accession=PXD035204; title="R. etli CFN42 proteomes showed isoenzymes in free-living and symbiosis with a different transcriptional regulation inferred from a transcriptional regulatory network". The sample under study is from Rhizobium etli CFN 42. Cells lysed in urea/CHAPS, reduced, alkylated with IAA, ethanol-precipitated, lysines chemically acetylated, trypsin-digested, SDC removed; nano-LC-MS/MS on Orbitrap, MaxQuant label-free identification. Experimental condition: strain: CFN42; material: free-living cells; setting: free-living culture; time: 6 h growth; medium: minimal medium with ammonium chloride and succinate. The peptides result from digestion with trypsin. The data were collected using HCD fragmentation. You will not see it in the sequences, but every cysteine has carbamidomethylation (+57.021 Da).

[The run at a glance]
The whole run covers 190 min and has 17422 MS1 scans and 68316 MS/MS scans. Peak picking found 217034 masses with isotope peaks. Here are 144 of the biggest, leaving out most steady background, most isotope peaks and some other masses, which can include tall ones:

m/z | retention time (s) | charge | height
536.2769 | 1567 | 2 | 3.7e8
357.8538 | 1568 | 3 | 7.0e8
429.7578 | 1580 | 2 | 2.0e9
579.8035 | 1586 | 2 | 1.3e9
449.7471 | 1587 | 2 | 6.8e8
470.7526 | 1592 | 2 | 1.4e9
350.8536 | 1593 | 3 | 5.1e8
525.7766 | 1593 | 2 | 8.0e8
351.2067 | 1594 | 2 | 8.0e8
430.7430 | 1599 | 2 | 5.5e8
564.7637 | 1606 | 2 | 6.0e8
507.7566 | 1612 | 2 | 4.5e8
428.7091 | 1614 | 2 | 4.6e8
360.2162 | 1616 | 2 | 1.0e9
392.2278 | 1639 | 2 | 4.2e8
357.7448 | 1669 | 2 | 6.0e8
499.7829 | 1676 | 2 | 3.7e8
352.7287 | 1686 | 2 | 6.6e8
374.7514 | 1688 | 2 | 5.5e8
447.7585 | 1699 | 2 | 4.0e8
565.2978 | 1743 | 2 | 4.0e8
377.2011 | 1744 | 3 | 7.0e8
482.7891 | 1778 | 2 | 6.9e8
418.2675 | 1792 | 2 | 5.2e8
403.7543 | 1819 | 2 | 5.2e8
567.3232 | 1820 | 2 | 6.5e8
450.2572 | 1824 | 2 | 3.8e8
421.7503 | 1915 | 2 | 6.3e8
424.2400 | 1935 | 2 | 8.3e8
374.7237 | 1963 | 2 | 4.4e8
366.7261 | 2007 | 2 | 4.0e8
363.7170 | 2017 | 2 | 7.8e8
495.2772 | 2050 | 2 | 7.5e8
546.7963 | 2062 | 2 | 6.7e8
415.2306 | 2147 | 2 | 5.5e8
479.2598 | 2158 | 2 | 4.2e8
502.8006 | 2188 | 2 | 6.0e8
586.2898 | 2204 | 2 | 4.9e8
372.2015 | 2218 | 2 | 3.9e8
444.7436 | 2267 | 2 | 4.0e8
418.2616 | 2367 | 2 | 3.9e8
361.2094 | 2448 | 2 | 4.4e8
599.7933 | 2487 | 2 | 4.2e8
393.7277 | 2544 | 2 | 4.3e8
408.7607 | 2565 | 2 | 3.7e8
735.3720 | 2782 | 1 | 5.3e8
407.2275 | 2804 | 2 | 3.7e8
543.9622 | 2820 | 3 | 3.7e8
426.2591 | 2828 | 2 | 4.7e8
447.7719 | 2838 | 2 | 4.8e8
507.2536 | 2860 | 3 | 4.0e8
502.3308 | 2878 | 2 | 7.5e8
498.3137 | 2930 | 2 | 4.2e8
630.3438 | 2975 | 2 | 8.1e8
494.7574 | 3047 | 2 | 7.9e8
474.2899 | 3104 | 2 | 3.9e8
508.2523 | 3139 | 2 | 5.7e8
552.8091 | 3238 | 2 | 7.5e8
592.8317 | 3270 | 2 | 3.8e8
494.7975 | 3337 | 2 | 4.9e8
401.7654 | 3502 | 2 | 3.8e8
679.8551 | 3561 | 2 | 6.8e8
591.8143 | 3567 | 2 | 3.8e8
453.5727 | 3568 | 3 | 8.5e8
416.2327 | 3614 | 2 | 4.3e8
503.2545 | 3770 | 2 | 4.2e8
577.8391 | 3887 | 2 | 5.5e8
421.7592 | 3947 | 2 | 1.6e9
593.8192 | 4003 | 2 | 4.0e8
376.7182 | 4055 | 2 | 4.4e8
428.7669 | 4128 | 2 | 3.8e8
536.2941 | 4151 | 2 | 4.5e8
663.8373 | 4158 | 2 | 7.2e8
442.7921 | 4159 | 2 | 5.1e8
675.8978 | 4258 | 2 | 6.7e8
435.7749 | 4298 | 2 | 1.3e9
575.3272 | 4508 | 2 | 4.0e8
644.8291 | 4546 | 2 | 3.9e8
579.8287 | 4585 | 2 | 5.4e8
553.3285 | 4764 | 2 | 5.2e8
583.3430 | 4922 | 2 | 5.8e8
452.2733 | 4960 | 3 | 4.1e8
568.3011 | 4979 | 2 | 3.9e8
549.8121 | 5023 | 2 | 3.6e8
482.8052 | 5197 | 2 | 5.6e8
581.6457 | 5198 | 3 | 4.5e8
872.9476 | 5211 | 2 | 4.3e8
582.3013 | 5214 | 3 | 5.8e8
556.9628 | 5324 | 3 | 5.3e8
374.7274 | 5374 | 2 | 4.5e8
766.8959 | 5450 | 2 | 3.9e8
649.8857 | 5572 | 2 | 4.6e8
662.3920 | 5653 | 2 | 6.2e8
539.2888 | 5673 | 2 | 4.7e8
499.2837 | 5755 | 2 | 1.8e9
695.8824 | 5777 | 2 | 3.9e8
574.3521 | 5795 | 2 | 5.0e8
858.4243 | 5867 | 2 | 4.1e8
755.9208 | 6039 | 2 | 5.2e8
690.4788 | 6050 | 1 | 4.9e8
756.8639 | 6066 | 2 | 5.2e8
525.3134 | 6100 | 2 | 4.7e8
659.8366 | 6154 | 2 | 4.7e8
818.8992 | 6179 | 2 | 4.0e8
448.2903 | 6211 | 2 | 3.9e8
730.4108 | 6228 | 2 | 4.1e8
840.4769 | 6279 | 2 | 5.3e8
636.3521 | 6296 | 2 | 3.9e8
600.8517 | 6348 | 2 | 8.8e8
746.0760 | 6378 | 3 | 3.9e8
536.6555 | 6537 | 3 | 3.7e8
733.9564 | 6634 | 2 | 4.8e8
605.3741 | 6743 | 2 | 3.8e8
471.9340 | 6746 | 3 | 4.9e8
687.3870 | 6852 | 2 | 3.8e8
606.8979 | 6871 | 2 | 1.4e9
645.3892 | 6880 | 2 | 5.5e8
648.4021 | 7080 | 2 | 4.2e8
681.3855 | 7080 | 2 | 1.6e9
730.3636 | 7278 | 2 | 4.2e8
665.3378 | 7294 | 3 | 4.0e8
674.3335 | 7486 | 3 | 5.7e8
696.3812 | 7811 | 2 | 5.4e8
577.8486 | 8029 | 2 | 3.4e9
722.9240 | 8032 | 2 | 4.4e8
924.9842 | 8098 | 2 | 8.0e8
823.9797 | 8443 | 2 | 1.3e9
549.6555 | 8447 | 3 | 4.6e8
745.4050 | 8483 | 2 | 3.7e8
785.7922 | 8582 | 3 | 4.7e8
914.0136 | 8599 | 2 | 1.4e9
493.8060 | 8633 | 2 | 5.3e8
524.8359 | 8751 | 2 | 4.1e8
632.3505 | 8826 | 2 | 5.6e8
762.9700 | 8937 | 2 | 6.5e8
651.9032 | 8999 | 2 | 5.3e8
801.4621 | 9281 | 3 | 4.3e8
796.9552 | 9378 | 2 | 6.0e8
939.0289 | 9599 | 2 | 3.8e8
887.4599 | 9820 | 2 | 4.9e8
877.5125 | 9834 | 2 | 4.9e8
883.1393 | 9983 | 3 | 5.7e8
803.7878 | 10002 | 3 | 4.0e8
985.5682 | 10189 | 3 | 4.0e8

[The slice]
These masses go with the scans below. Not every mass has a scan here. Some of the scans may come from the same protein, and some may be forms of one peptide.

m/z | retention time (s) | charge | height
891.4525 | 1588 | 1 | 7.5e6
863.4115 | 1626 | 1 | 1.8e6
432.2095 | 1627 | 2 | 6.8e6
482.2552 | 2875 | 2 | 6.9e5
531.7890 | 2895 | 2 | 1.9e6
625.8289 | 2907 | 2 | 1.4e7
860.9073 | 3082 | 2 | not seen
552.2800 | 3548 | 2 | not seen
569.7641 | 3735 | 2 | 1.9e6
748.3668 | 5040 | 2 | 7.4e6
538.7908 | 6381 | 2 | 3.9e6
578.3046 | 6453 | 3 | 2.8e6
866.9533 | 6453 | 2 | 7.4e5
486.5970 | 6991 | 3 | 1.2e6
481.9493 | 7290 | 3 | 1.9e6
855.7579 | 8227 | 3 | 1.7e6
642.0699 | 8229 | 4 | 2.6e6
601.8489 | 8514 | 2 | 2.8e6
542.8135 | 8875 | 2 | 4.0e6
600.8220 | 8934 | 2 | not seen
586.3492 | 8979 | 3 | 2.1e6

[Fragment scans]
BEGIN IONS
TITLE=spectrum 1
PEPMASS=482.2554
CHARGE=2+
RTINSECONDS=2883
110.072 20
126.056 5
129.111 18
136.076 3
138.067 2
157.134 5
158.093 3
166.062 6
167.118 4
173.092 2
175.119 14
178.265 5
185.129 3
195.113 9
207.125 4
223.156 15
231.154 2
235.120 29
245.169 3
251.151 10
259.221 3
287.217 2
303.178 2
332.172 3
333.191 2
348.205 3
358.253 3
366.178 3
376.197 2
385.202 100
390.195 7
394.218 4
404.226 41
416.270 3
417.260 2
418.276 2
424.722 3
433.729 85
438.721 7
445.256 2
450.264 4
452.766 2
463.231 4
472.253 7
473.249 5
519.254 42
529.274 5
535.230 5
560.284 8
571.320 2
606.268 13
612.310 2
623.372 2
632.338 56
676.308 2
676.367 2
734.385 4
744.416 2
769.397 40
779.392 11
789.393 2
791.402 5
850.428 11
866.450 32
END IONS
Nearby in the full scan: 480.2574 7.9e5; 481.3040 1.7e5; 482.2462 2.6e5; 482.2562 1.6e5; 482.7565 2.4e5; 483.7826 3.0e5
Ranking:
1. PPHIDAGTR	near certain
From: Elongation factor P (efp, Q2K302)
Fragment matches: 110.072 [H immonium]; 158.093 [y1-NH3]; 167.118 [a2]; 175.119 [y1]; 195.113 [b2]; 207.125 [int PH-CO]; 223.156 [int HI-CO]; 235.120 [int PH]; 251.151 [int HI]; 332.172 [b3]; 333.191 [y3]; 348.205 [int PHI]; 366.178 [int HID]; 376.197 [y7-H2O++]; 385.202 [y7++]; 404.226 [y4]; 417.260 [a4]; 424.722 [y8-H2O++]; 433.729 [y8++]; 445.256 [b4]; 463.231 [int PHID]; 473.249 [precursor-H2O++]; 519.254 [y5]; 560.284 [b5]; 632.338 [y6]; 769.397 [y7]; 789.393 [b8]; 866.450 [y8]

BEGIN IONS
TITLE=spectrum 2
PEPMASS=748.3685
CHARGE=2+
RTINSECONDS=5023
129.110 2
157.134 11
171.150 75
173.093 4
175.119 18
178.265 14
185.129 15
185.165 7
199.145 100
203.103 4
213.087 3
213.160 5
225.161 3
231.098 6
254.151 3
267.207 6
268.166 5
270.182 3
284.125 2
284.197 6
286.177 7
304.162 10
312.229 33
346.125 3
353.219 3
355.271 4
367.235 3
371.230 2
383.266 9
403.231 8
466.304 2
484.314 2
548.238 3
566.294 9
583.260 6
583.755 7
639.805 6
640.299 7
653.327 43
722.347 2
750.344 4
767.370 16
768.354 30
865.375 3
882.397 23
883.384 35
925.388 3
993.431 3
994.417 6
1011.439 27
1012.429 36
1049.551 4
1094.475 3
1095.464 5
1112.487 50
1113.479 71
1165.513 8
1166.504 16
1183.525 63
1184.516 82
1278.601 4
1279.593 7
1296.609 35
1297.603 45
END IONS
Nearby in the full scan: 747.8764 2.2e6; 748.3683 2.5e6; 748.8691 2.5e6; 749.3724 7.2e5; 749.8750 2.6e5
Ranking:
1. VVIATEDNSYVER picked at isotope +1	very likely
From: Elongation factor P (efp, Q2K302)
Fragment matches: 157.134 [int IA-CO]; 171.150 [a2]; 173.093 [int AT]; 175.119 [y1]; 185.129 [int IA]; 185.165 [int VI-CO]; 199.145 [b2]; 203.103 [int TE-CO]; 213.087 [int TE-H2O]; 213.160 [int VI]; 231.098 [int TE]; 268.166 [int IAT-H2O]; 284.197 [int VIA]; 286.177 [int IAT]; 304.162 [y2]; 312.229 [b3]; 346.125 [int TED]; 355.271 [a4]; 383.266 [b4]; 403.231 [y3]; 466.304 [b5-H2O]; 484.314 [b5]; 548.238 [y9-NH3++]; 566.294 [y4]; 583.260 [y10-H2O++]; 583.755 [y10-NH3++]; 639.805 [y11-H2O++]; 640.299 [y11-NH3++]; 653.327 [y5]; 750.344 [y6-NH3]; 767.370 [y6]; 865.375 [y7-NH3]; 882.397 [y7]; 993.431 [y8-H2O]; 994.417 [y8-NH3]; 1011.439 [y8]; 1094.475 [y9-H2O]; 1095.464 [y9-NH3]; 1112.487 [y9]; 1165.513 [y10-H2O]; 1166.504 [y10-NH3]; 1183.525 [y10]; 1278.601 [y11-H2O]; 1279.593 [y11-NH3]; 1296.609 [y11]; 1297.603 [y11 M+1]

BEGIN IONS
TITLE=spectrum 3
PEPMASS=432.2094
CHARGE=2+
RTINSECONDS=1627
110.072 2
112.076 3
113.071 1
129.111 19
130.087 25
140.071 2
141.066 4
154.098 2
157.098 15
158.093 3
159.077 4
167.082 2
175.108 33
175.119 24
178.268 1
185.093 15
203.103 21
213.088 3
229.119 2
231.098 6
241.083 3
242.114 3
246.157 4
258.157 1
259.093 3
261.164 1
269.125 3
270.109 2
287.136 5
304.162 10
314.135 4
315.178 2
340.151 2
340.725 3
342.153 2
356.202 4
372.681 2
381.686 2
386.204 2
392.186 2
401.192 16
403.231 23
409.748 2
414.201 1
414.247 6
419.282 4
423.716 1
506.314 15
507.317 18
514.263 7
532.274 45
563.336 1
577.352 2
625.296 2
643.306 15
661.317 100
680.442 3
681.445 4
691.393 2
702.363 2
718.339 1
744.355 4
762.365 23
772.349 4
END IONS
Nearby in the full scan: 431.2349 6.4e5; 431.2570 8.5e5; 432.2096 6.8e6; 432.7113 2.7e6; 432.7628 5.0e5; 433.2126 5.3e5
Ranking:
1. TTEQ(+0.98)VER	near certain
From: Elongation factor P (efp, Q2K302)
Fragment matches: 158.093 [y1-NH3]; 175.108 [a2]; 175.119 [y1]; 185.093 [b2-H2O]; 203.103 [b2]; 213.088 [int TE-H2O]; 229.119 [int Q(+0.98)V]; 231.098 [int TE]; 241.083 [int EQ(+0.98)-H2O]; 259.093 [int EQ(+0.98)]; 287.136 [y2-NH3]; 304.162 [y2]; 314.135 [b3-H2O]; 372.681 [y6-H2O++]; 381.686 [y6++]; 386.204 [y3-NH3]; 403.231 [y3]; 514.263 [y4-H2O]; 532.274 [y4]; 643.306 [y5-H2O]; 661.317 [y5]; 744.355 [y6-H2O]; 762.365 [y6]

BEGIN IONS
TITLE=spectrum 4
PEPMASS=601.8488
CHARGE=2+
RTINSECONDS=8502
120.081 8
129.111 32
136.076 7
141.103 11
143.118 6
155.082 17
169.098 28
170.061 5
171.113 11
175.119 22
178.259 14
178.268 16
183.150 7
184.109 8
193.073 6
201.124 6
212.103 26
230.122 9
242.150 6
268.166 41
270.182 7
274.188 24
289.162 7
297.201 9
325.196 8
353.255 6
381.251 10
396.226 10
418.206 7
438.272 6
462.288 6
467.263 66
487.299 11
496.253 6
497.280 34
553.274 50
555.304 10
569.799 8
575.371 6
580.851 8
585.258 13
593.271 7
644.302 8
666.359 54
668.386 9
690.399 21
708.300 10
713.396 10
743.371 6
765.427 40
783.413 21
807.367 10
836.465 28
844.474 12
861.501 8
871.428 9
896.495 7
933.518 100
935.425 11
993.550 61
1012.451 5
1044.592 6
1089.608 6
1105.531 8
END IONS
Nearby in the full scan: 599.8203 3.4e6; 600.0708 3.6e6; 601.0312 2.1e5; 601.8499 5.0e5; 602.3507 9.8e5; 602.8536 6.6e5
Ranking:
1. LGVPAVLGSFSR	near certain
From: N-formylglutamate amidohydrolase protein (RHE_CH03544, Q2K4D6)
Fragment matches: 120.081 [F immonium]; 143.118 [a2]; 171.113 [b2]; 175.119 [y1]; 268.166 [int VPA]; 270.182 [b3]; 381.251 [int PAVL]; 438.272 [b5]; 467.263 [y9++]; 496.253 [y4]; 553.274 [y5]; 666.359 [y6]; 765.427 [y7]; 836.465 [y8]; 933.518 [y9]; 1089.608 [y11]

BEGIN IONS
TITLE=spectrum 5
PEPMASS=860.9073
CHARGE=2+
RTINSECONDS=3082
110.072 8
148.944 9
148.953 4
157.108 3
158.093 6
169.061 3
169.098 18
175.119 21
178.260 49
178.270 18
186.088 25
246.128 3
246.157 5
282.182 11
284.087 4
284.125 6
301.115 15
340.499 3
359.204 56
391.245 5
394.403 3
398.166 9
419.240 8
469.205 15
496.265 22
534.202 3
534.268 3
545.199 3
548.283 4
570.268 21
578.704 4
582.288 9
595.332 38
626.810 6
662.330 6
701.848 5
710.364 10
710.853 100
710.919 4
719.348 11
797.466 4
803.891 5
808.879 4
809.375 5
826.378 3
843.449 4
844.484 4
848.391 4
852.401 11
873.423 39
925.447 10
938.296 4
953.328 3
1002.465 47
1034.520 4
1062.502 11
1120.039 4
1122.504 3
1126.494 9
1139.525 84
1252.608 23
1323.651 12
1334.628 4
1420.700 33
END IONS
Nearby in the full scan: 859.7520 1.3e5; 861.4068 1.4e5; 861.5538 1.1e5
Ranking:
1. NADPALHEYDVHPSR	near certain
From: N-formylglutamate amidohydrolase protein (RHE_CH03544, Q2K4D6)
Fragment matches: 110.072 [H immonium]; 157.108 [y1-H2O]; 158.093 [a2]; 169.061 [b2-NH3]; 169.098 [int PA]; 175.119 [y1]; 186.088 [b2]; 282.182 [int PAL]; 284.087 [b3-NH3]; 284.125 [int ADP]; 301.115 [b3]; 359.204 [y3]; 398.166 [b4]; 419.240 [int PALH]; 469.205 [b5]; 496.265 [y4]; 545.199 [int HEYD]; 548.283 [int PALHE]; 570.268 [y9++]; 582.288 [b6]; 595.332 [y5]; 626.810 [y10++]; 662.330 [y11++]; 701.848 [y12-H2O++]; 710.364 [y6]; 710.853 [y12++]; 719.348 [b7]; 803.891 [y14++]; 848.391 [b8]; 852.401 [precursor-NH3++]; 873.423 [y7]; 1002.465 [y8]; 1122.504 [y9-NH3]; 1139.525 [y9]; 1252.608 [y10]; 1323.651 [y11]; 1420.700 [y12]

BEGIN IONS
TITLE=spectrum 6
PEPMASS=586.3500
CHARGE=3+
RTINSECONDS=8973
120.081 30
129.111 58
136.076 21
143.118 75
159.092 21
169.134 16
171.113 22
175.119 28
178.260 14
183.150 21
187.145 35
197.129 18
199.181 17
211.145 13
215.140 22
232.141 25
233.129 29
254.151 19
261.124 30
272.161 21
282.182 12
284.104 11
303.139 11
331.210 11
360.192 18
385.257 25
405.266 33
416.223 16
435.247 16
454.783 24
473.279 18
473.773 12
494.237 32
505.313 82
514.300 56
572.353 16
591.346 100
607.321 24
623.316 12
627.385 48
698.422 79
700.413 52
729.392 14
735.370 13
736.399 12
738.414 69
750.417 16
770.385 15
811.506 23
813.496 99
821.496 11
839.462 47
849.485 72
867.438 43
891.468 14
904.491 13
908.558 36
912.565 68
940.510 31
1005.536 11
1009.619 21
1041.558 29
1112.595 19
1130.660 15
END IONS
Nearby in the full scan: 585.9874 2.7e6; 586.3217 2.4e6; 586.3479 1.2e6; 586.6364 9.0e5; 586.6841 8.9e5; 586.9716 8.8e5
Ranking:
1. ILSIHEGVPLALELPR	near certain
From: Elongation factor P (efp, Q2K302)
Fragment matches: 175.119 [y1]; 199.181 [a2]; 254.151 [int GVP]; 282.182 [int PLA]; 385.257 [y3]; 454.783 [y8++]; 473.773 [b9++]; 514.300 [y4]; 627.385 [y5]; 698.422 [y6]; 750.417 [b7]; 811.506 [y7]; 821.496 [a8]; 849.485 [b8]; 908.558 [y8]; 1130.660 [b11]

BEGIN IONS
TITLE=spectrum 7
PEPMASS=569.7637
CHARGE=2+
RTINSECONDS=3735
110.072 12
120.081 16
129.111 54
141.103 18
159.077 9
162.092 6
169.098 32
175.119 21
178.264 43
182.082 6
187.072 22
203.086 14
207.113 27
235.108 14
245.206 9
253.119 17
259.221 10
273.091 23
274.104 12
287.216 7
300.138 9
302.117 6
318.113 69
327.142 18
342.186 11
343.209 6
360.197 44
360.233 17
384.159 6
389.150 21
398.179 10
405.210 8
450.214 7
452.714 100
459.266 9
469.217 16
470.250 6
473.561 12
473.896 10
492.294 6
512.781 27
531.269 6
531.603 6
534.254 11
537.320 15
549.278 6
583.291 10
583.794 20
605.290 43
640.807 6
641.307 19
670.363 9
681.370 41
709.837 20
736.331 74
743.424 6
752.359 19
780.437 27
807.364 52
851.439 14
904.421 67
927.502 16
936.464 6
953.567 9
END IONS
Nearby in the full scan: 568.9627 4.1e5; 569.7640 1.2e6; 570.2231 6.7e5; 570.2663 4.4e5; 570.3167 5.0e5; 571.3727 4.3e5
Ranking:
1. FSPAMAETER	near certain
From: Glycerol kinase (glpKb, Q2K1V6)
Fragment matches: 120.081 [F immonium]; 175.119 [y1]; 207.113 [a2]; 235.108 [b2]; 300.138 [int PAM]; 405.210 [y3]; 452.714 [y8++]; 534.254 [y4]; 605.290 [y5]; 736.331 [y6]; 807.364 [y7]; 904.421 [y8]

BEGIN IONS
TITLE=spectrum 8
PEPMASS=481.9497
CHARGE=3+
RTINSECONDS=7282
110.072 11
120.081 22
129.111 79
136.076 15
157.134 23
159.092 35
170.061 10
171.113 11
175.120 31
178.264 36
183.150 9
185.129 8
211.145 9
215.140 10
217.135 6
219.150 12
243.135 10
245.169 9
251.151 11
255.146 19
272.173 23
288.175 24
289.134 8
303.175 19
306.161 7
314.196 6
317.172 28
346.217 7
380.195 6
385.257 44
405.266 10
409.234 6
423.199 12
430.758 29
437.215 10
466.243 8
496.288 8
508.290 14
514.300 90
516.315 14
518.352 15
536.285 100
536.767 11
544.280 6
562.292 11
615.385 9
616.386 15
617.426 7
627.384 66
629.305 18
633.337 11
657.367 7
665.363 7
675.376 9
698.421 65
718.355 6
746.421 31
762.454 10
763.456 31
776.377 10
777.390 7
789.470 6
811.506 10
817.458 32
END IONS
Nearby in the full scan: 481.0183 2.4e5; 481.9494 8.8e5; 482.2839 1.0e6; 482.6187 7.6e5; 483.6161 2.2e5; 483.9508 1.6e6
Relative to scan 6, this peptide measures about 313.20 Da lighter. Recurring here: scan 6's y1, y3, y4, y5, y6 and y7. Moved by the same mass, divided by the ion's charge: scan 6's b7 to 437.215 (b4 here), b8 to 536.285 (b5 here), b9++ to 317.172 (b6++ here), b11 to 817.458 (b8 here).
Ranking:
1. IHEGVPLALELPR	near certain
From: Elongation factor P (efp, Q2K302)
Fragment matches: 110.072 [H immonium]; 157.134 [int LA-CO]; 175.120 [y1]; 183.150 [int PL-CO]; 185.129 [int LA]; 211.145 [int PL]; 215.140 [int LE-CO]; 243.135 [int LE]; 251.151 [b2]; 255.146 [y2-NH3]; 272.173 [y2]; 314.196 [y5++]; 317.172 [b6++]; 380.195 [b3]; 385.257 [y3]; 409.234 [b8++]; 423.199 [int HEGV]; 437.215 [b4]; 496.288 [y4-H2O]; 508.290 [a5]; 514.300 [y4]; 536.285 [b5]; 627.384 [y5]; 633.337 [b6]; 657.367 [y12-NH3++]; 698.421 [y6]; 746.421 [b7]; 811.506 [y7]; 817.458 [b8]

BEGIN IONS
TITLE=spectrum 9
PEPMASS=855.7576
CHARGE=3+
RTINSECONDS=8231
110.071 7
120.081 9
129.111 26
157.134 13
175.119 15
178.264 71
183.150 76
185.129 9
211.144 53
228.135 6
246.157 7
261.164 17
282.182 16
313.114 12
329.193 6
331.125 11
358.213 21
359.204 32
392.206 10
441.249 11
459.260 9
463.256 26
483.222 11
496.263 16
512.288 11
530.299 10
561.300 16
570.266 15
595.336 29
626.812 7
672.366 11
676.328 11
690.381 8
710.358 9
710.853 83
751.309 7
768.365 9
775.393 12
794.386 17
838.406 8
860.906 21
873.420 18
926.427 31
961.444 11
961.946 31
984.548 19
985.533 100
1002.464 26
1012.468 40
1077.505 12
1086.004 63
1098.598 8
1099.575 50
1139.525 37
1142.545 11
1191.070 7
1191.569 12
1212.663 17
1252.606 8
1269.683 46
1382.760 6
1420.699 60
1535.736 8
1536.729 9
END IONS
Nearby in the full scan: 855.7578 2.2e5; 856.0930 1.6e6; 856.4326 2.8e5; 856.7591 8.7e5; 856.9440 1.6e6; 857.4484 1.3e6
Against scan 5, the neutral mass is about 844.45 Da heavier. Shared peaks include scan 5's y7, y8, y9, y9++, y10, y10++, y12 and y12++.
Ranking:
1. LAPIFTAMNADPALHEYDVHPSR	near certain
From: N-formylglutamate amidohydrolase protein (RHE_CH03544, Q2K4D6)
Fragment matches: 110.071 [H immonium]; 120.081 [F immonium]; 157.134 [a2]; 175.119 [y1]; 183.150 [int PI-CO]; 185.129 [b2]; 211.144 [int PI]; 282.182 [b3]; 358.213 [int PIF]; 359.204 [y3]; 459.260 [int PIFT]; 496.263 [y4]; 530.299 [int PIFTA]; 570.266 [y9++]; 595.336 [y5]; 626.812 [y10++]; 710.358 [y6]; 710.853 [y12++]; 768.365 [y13++]; 794.386 [y21+++]; 838.406 [b16-NH3++]; 860.906 [y15++]; 873.420 [y7]; 926.427 [y16++]; 961.946 [y17++]; 1002.464 [y8]; 1012.468 [y18++]; 1086.004 [y19++]; 1139.525 [y9]; 1142.545 [y20++]; 1191.070 [y21++]; 1191.569 [y21++ M+1]; 1252.606 [y10]; 1420.699 [y12]; 1535.736 [y13]; 1536.729 [y13 M+1]

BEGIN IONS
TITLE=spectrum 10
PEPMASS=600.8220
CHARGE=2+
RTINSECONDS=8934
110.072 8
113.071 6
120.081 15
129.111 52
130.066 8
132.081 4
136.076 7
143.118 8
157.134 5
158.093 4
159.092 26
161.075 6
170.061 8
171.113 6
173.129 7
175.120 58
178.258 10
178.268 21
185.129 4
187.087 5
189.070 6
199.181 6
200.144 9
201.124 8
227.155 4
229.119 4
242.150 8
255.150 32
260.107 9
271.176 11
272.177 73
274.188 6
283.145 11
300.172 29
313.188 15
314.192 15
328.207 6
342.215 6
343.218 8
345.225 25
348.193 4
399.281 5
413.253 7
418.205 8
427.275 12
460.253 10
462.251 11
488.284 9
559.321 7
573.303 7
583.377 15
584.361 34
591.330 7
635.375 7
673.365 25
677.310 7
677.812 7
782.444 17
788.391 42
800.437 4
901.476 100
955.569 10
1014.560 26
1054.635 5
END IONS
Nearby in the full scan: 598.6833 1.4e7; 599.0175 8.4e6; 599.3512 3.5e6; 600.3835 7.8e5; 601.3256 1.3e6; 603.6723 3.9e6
Ranking:
1. WLLDNVDGLR	near certain
From: Glycerol kinase (glpKb, Q2K1V6)
Fragment matches: 143.118 [int GL-CO]; 158.093 [y1-NH3]; 159.092 [W immonium]; 171.113 [int GL]; 175.120 [y1]; 201.124 [int LD-CO]; 229.119 [int LD]; 271.176 [y2-NH3]; 272.177 [a2]; 300.172 [b2]; 345.225 [y3]; 413.253 [b3]; 460.253 [y4]; 559.321 [y5]; 673.365 [y6]; 788.391 [y7]; 901.476 [y8]; 1014.560 [y9]

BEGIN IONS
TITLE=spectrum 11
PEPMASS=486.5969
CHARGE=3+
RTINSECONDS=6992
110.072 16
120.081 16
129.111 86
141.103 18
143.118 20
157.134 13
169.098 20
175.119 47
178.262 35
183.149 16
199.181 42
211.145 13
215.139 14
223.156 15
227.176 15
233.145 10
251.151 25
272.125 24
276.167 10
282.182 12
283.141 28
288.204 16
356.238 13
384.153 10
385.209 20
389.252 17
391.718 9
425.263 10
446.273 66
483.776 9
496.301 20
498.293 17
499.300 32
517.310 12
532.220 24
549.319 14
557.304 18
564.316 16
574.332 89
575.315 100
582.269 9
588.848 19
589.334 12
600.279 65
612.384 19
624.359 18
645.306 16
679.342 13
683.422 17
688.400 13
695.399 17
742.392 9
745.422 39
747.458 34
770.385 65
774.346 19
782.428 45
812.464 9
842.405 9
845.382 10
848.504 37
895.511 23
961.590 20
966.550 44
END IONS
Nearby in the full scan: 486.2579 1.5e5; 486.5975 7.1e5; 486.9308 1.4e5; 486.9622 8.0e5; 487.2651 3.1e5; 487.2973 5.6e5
Ranking:
1. HIAYDIGIEGLTR	near certain
From: N-formylglutamate amidohydrolase protein (RHE_CH03544, Q2K4D6)
Fragment matches: 110.072 [H immonium]; 175.119 [y1]; 223.156 [a2]; 251.151 [b2]; 276.167 [y2]; 389.252 [y3]; 446.273 [y4]; 557.304 [y5-H2O]; 575.315 [y5]; 582.269 [b5-H2O]; 600.279 [b5]; 688.400 [y6]; 742.392 [a7]; 745.422 [y7]; 770.385 [b7]

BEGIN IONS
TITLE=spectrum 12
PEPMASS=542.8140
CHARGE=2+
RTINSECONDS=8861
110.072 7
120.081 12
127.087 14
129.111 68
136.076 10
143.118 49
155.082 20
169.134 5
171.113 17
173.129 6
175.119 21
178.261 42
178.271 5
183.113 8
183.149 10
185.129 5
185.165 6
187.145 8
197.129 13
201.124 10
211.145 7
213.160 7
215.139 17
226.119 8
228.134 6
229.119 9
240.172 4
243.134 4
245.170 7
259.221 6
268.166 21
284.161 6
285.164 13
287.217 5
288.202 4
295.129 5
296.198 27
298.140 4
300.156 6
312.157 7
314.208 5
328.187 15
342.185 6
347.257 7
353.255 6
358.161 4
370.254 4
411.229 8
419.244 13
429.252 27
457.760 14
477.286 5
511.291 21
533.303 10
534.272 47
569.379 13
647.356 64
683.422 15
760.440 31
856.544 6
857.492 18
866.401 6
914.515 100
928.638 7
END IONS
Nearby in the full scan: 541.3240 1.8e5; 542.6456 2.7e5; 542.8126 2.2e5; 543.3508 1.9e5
Ranking:
1. AVGPLLDMLR	near certain
From: N-formylglutamate amidohydrolase protein (RHE_CH03544, Q2K4D6)
Fragment matches: 127.087 [int GP-CO]; 143.118 [a2]; 155.082 [int GP]; 171.113 [b2]; 175.119 [y1]; 183.149 [int PL-CO]; 201.124 [int LD-CO]; 211.145 [int PL]; 228.134 [b3]; 229.119 [int LD]; 268.166 [int GPL]; 288.202 [y2]; 419.244 [y3]; 429.252 [y7++]; 457.760 [y8++]; 534.272 [y4]; 647.356 [y5]; 760.440 [y6]; 857.492 [y7]; 914.515 [y8]

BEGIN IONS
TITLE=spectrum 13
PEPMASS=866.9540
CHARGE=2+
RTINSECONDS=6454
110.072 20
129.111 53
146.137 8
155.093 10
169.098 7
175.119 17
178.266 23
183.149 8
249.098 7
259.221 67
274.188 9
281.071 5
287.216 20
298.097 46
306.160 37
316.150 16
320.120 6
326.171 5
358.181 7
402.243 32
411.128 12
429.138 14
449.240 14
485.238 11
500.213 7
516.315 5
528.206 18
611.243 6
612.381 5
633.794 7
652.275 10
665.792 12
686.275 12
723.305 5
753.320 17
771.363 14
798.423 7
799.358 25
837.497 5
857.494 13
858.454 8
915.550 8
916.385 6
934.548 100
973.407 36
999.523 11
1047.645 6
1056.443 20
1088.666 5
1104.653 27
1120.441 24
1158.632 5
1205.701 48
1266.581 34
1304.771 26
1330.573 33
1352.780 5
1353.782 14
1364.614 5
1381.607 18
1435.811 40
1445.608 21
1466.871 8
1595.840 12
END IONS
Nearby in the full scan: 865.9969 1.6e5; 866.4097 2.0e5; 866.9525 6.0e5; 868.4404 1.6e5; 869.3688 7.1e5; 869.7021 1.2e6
Ranking:
1. HCMVTGIPHALLEVR	near certain
From: N-formylglutamate amidohydrolase protein (RHE_CH03544, Q2K4D6)
Fragment matches: 110.072 [H immonium]; 175.119 [y1]; 274.188 [y2]; 298.097 [b2]; 411.128 [b3-H2O]; 429.138 [b3]; 500.213 [a4]; 516.315 [y4]; 528.206 [b4]; 611.243 [b5-H2O]; 686.275 [b6]; 771.363 [a7]; 798.423 [y14++]; 799.358 [b7]; 837.497 [y7]; 934.548 [y8]; 1104.653 [y10]; 1205.701 [y11]; 1304.771 [y12]; 1435.811 [y13]; 1595.840 [y14]

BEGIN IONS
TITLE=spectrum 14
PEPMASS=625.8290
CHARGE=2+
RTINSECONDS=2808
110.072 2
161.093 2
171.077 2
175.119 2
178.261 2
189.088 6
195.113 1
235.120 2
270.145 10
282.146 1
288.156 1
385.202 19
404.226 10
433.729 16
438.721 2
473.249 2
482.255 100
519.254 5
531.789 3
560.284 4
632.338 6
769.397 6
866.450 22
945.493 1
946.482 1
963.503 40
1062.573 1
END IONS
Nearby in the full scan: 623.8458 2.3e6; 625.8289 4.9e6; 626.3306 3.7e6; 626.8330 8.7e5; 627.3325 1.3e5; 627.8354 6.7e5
Against scan 1, this peptide measures about 287.15 Da heavier. Recurring here: scan 1's y1, y4, y5, y6, y7, y8 and y8++.
Ranking:
1. TSVPPHIDAGTR	near certain
From: Elongation factor P (efp, Q2K302)
Fragment matches: 110.072 [H immonium]; 161.093 [a2]; 171.077 [b2-H2O]; 175.119 [y1]; 189.088 [b2]; 195.113 [int PP]; 235.120 [int PH]; 270.145 [b3-H2O]; 288.156 [b3]; 404.226 [y4]; 433.729 [y8++]; 473.249 [y9-H2O++]; 519.254 [y5]; 531.789 [y10++]; 560.284 [int PPHID]; 632.338 [y6]; 769.397 [y7]; 866.450 [y8]; 945.493 [y9-H2O]; 946.482 [y9-NH3]; 963.503 [y9]; 1062.573 [y10]

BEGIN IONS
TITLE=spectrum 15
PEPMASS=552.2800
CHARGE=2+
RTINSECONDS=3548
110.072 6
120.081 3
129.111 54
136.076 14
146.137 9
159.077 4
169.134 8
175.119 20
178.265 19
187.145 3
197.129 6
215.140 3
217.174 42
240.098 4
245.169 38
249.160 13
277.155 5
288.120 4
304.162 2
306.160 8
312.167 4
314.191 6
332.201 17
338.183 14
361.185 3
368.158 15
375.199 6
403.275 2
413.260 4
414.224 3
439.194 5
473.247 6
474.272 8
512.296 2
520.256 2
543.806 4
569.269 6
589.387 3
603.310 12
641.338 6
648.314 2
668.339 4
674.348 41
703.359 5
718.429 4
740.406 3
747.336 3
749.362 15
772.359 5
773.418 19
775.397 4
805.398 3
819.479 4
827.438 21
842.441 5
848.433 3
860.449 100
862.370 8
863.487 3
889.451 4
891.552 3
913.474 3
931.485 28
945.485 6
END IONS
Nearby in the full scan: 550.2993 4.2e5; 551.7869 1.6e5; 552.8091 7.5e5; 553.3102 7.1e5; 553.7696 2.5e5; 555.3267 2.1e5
Ranking:
1. GTPVTQVDMR	very likely
From: Elongation factor P (efp, Q2K302)
Fragment matches: 159.077 [b2]; 175.119 [y1]; 306.160 [y2]; 473.247 [y8++]; 520.256 [y4]; 648.314 [y5]; 749.362 [y6]; 848.433 [y7]; 945.485 [y8]

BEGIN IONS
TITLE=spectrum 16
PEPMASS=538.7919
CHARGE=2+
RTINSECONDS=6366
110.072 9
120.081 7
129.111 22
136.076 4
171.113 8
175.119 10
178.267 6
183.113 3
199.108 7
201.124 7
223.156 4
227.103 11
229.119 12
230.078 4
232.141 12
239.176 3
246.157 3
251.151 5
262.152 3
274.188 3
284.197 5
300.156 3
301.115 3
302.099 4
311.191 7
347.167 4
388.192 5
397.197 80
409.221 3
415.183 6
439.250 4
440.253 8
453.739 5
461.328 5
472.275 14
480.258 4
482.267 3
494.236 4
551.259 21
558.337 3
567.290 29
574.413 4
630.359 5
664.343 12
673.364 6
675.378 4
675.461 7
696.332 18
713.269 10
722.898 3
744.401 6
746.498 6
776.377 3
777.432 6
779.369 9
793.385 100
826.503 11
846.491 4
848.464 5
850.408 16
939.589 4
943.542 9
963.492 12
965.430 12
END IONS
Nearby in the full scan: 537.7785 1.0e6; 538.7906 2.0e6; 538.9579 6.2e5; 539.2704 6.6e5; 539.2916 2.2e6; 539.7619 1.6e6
Ranking:
1. LGLPESAFSR	near certain
From: N-formylglutamate amidohydrolase protein (RHE_CH03544, Q2K4D6)
Fragment matches: 120.081 [F immonium]; 171.113 [b2]; 175.119 [y1]; 199.108 [int PE-CO]; 227.103 [int PE]; 262.152 [y2]; 284.197 [b3]; 388.192 [y7-H2O++]; 397.197 [y7++]; 409.221 [y3]; 453.739 [y8++]; 480.258 [y4]; 567.290 [y5]; 696.332 [y6]; 793.385 [y7]; 963.492 [y9]

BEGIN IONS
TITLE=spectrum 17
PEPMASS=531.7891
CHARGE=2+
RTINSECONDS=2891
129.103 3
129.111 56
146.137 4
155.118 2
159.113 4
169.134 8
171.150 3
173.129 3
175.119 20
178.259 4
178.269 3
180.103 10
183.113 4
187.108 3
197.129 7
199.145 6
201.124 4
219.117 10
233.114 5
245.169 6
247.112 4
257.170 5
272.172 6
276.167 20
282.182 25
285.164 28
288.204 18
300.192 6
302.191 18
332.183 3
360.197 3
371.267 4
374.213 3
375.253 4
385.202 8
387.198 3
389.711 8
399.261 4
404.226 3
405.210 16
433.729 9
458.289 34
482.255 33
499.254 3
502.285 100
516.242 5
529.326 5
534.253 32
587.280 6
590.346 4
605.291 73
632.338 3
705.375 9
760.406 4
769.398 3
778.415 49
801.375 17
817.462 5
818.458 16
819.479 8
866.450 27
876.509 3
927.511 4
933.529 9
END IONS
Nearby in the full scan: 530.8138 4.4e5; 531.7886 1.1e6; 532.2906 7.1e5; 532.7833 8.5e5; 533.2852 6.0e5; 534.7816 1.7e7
Compared with scan 1, this peptide measures about 99.07 Da heavier. Recurring here: that scan's y1, y4, y6, y7, y7++, y8 and y8++.
Ranking:
1. VPPHIDAGTR	near certain
From: Elongation factor P (efp, Q2K302)
Fragment matches: 169.134 [a2]; 175.119 [y1]; 197.129 [b2]; 276.167 [y2]; 385.202 [y7++]; 387.198 [y4-NH3]; 404.226 [y4]; 433.729 [y8++]; 482.255 [y9++]; 632.338 [y6]; 769.398 [y7]; 866.450 [y8]

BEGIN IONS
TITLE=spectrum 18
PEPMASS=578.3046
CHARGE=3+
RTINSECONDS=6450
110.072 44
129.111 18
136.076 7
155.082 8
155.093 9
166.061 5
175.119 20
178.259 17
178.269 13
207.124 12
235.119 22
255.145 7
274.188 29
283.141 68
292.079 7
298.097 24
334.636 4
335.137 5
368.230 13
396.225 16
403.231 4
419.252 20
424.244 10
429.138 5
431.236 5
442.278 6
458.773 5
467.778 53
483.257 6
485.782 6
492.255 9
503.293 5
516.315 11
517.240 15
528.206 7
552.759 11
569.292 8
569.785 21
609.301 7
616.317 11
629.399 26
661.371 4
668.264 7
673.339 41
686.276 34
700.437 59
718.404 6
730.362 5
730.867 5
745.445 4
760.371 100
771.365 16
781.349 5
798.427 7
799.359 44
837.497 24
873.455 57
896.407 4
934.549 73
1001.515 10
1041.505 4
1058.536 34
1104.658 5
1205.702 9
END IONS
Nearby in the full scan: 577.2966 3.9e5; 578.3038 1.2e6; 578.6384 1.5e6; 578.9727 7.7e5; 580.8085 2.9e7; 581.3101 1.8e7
The same neutral mass as scan 13, in a different charge state and at about the same time. Recurring here: that scan's y1, y2, y4, y7, y8, y10, y11 and y14++.
Ranking:
1. HCMVTGIPHALLEVR	near certain
From: N-formylglutamate amidohydrolase protein (RHE_CH03544, Q2K4D6)
Fragment matches: 110.072 [H immonium]; 175.119 [y1]; 207.124 [int PH-CO]; 235.119 [int PH]; 274.188 [y2]; 292.079 [int CM]; 298.097 [b2]; 334.636 [b6-H2O++]; 403.231 [y3]; 419.252 [y7++]; 429.138 [b3]; 458.773 [y8-H2O++]; 467.778 [y8++]; 516.315 [y4]; 517.240 [b9++]; 528.206 [b4]; 552.759 [b10++]; 609.301 [b11++]; 629.399 [y5]; 661.371 [int PHALLE]; 668.264 [b6-H2O]; 686.276 [b6]; 700.437 [y6]; 718.404 [y13++]; 730.362 [b13++]; 730.867 [b13++ M+1]; 771.365 [a7]; 781.349 [b7-H2O]; 798.427 [y14++]; 799.359 [b7]; 837.497 [y7]; 896.407 [b8]; 934.549 [y8]; 1104.658 [y10]; 1205.702 [y11]

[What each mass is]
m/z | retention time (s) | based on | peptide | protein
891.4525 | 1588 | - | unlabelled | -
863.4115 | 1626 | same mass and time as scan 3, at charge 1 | TTEQ(+0.98)VER | efp
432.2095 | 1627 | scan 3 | TTEQ(+0.98)VER | efp
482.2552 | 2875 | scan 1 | PPHIDAGTR | efp
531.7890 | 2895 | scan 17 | VPPHIDAGTR | efp
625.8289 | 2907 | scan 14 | TSVPPHIDAGTR | efp
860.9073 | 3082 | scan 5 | NADPALHEYDVHPSR | N-formylglutamate amidohydrolase protein (Q2K4D6)
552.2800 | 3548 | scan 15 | GTPVTQVDMR | efp
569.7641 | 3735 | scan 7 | FSPAMAETER | glpKb
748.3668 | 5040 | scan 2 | VVIATEDNSYVER picked at isotope +1 | efp
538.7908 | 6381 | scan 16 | LGLPESAFSR | N-formylglutamate amidohydrolase protein (Q2K4D6)
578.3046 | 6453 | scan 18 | HCMVTGIPHALLEVR | N-formylglutamate amidohydrolase protein (Q2K4D6)
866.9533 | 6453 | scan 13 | HCMVTGIPHALLEVR | N-formylglutamate amidohydrolase protein (Q2K4D6)
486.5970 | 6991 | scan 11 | HIAYDIGIEGLTR | N-formylglutamate amidohydrolase protein (Q2K4D6)
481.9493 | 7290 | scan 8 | IHEGVPLALELPR | efp
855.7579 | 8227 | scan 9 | LAPIFTAMNADPALHEYDVHPSR | N-formylglutamate amidohydrolase protein (Q2K4D6)
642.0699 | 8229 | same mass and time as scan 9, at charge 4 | LAPIFTAMNADPALHEYDVHPSR | N-formylglutamate amidohydrolase protein (Q2K4D6)
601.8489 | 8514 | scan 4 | LGVPAVLGSFSR | N-formylglutamate amidohydrolase protein (Q2K4D6)
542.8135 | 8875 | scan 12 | AVGPLLDMLR | N-formylglutamate amidohydrolase protein (Q2K4D6)
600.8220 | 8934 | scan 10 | WLLDNVDGLR | glpKb
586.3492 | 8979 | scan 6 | ILSIHEGVPLALELPR | efp

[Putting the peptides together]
- Scans 1, 2, 3, 6, 8, 14, 15 and 17: 8 peptides of Elongation factor P (efp, Q2K302). These scans cover residues 35-44, 58-64, 114-129 and 162-186 of its 189 residues.
- Scans 4, 5, 9, 11, 12, 13, 16 and 18: 7 peptides of N-formylglutamate amidohydrolase protein (RHE_CH03544, Q2K4D6). These scans cover residues 36-58, 64-75, 171-180, 205-219 and 236-258 of its 262 residues.
- Scans 7 and 10: 2 peptides of Glycerol kinase (glpKb, Q2K1V6). These scans cover residues 142-151 and 470-479 of its 500 residues.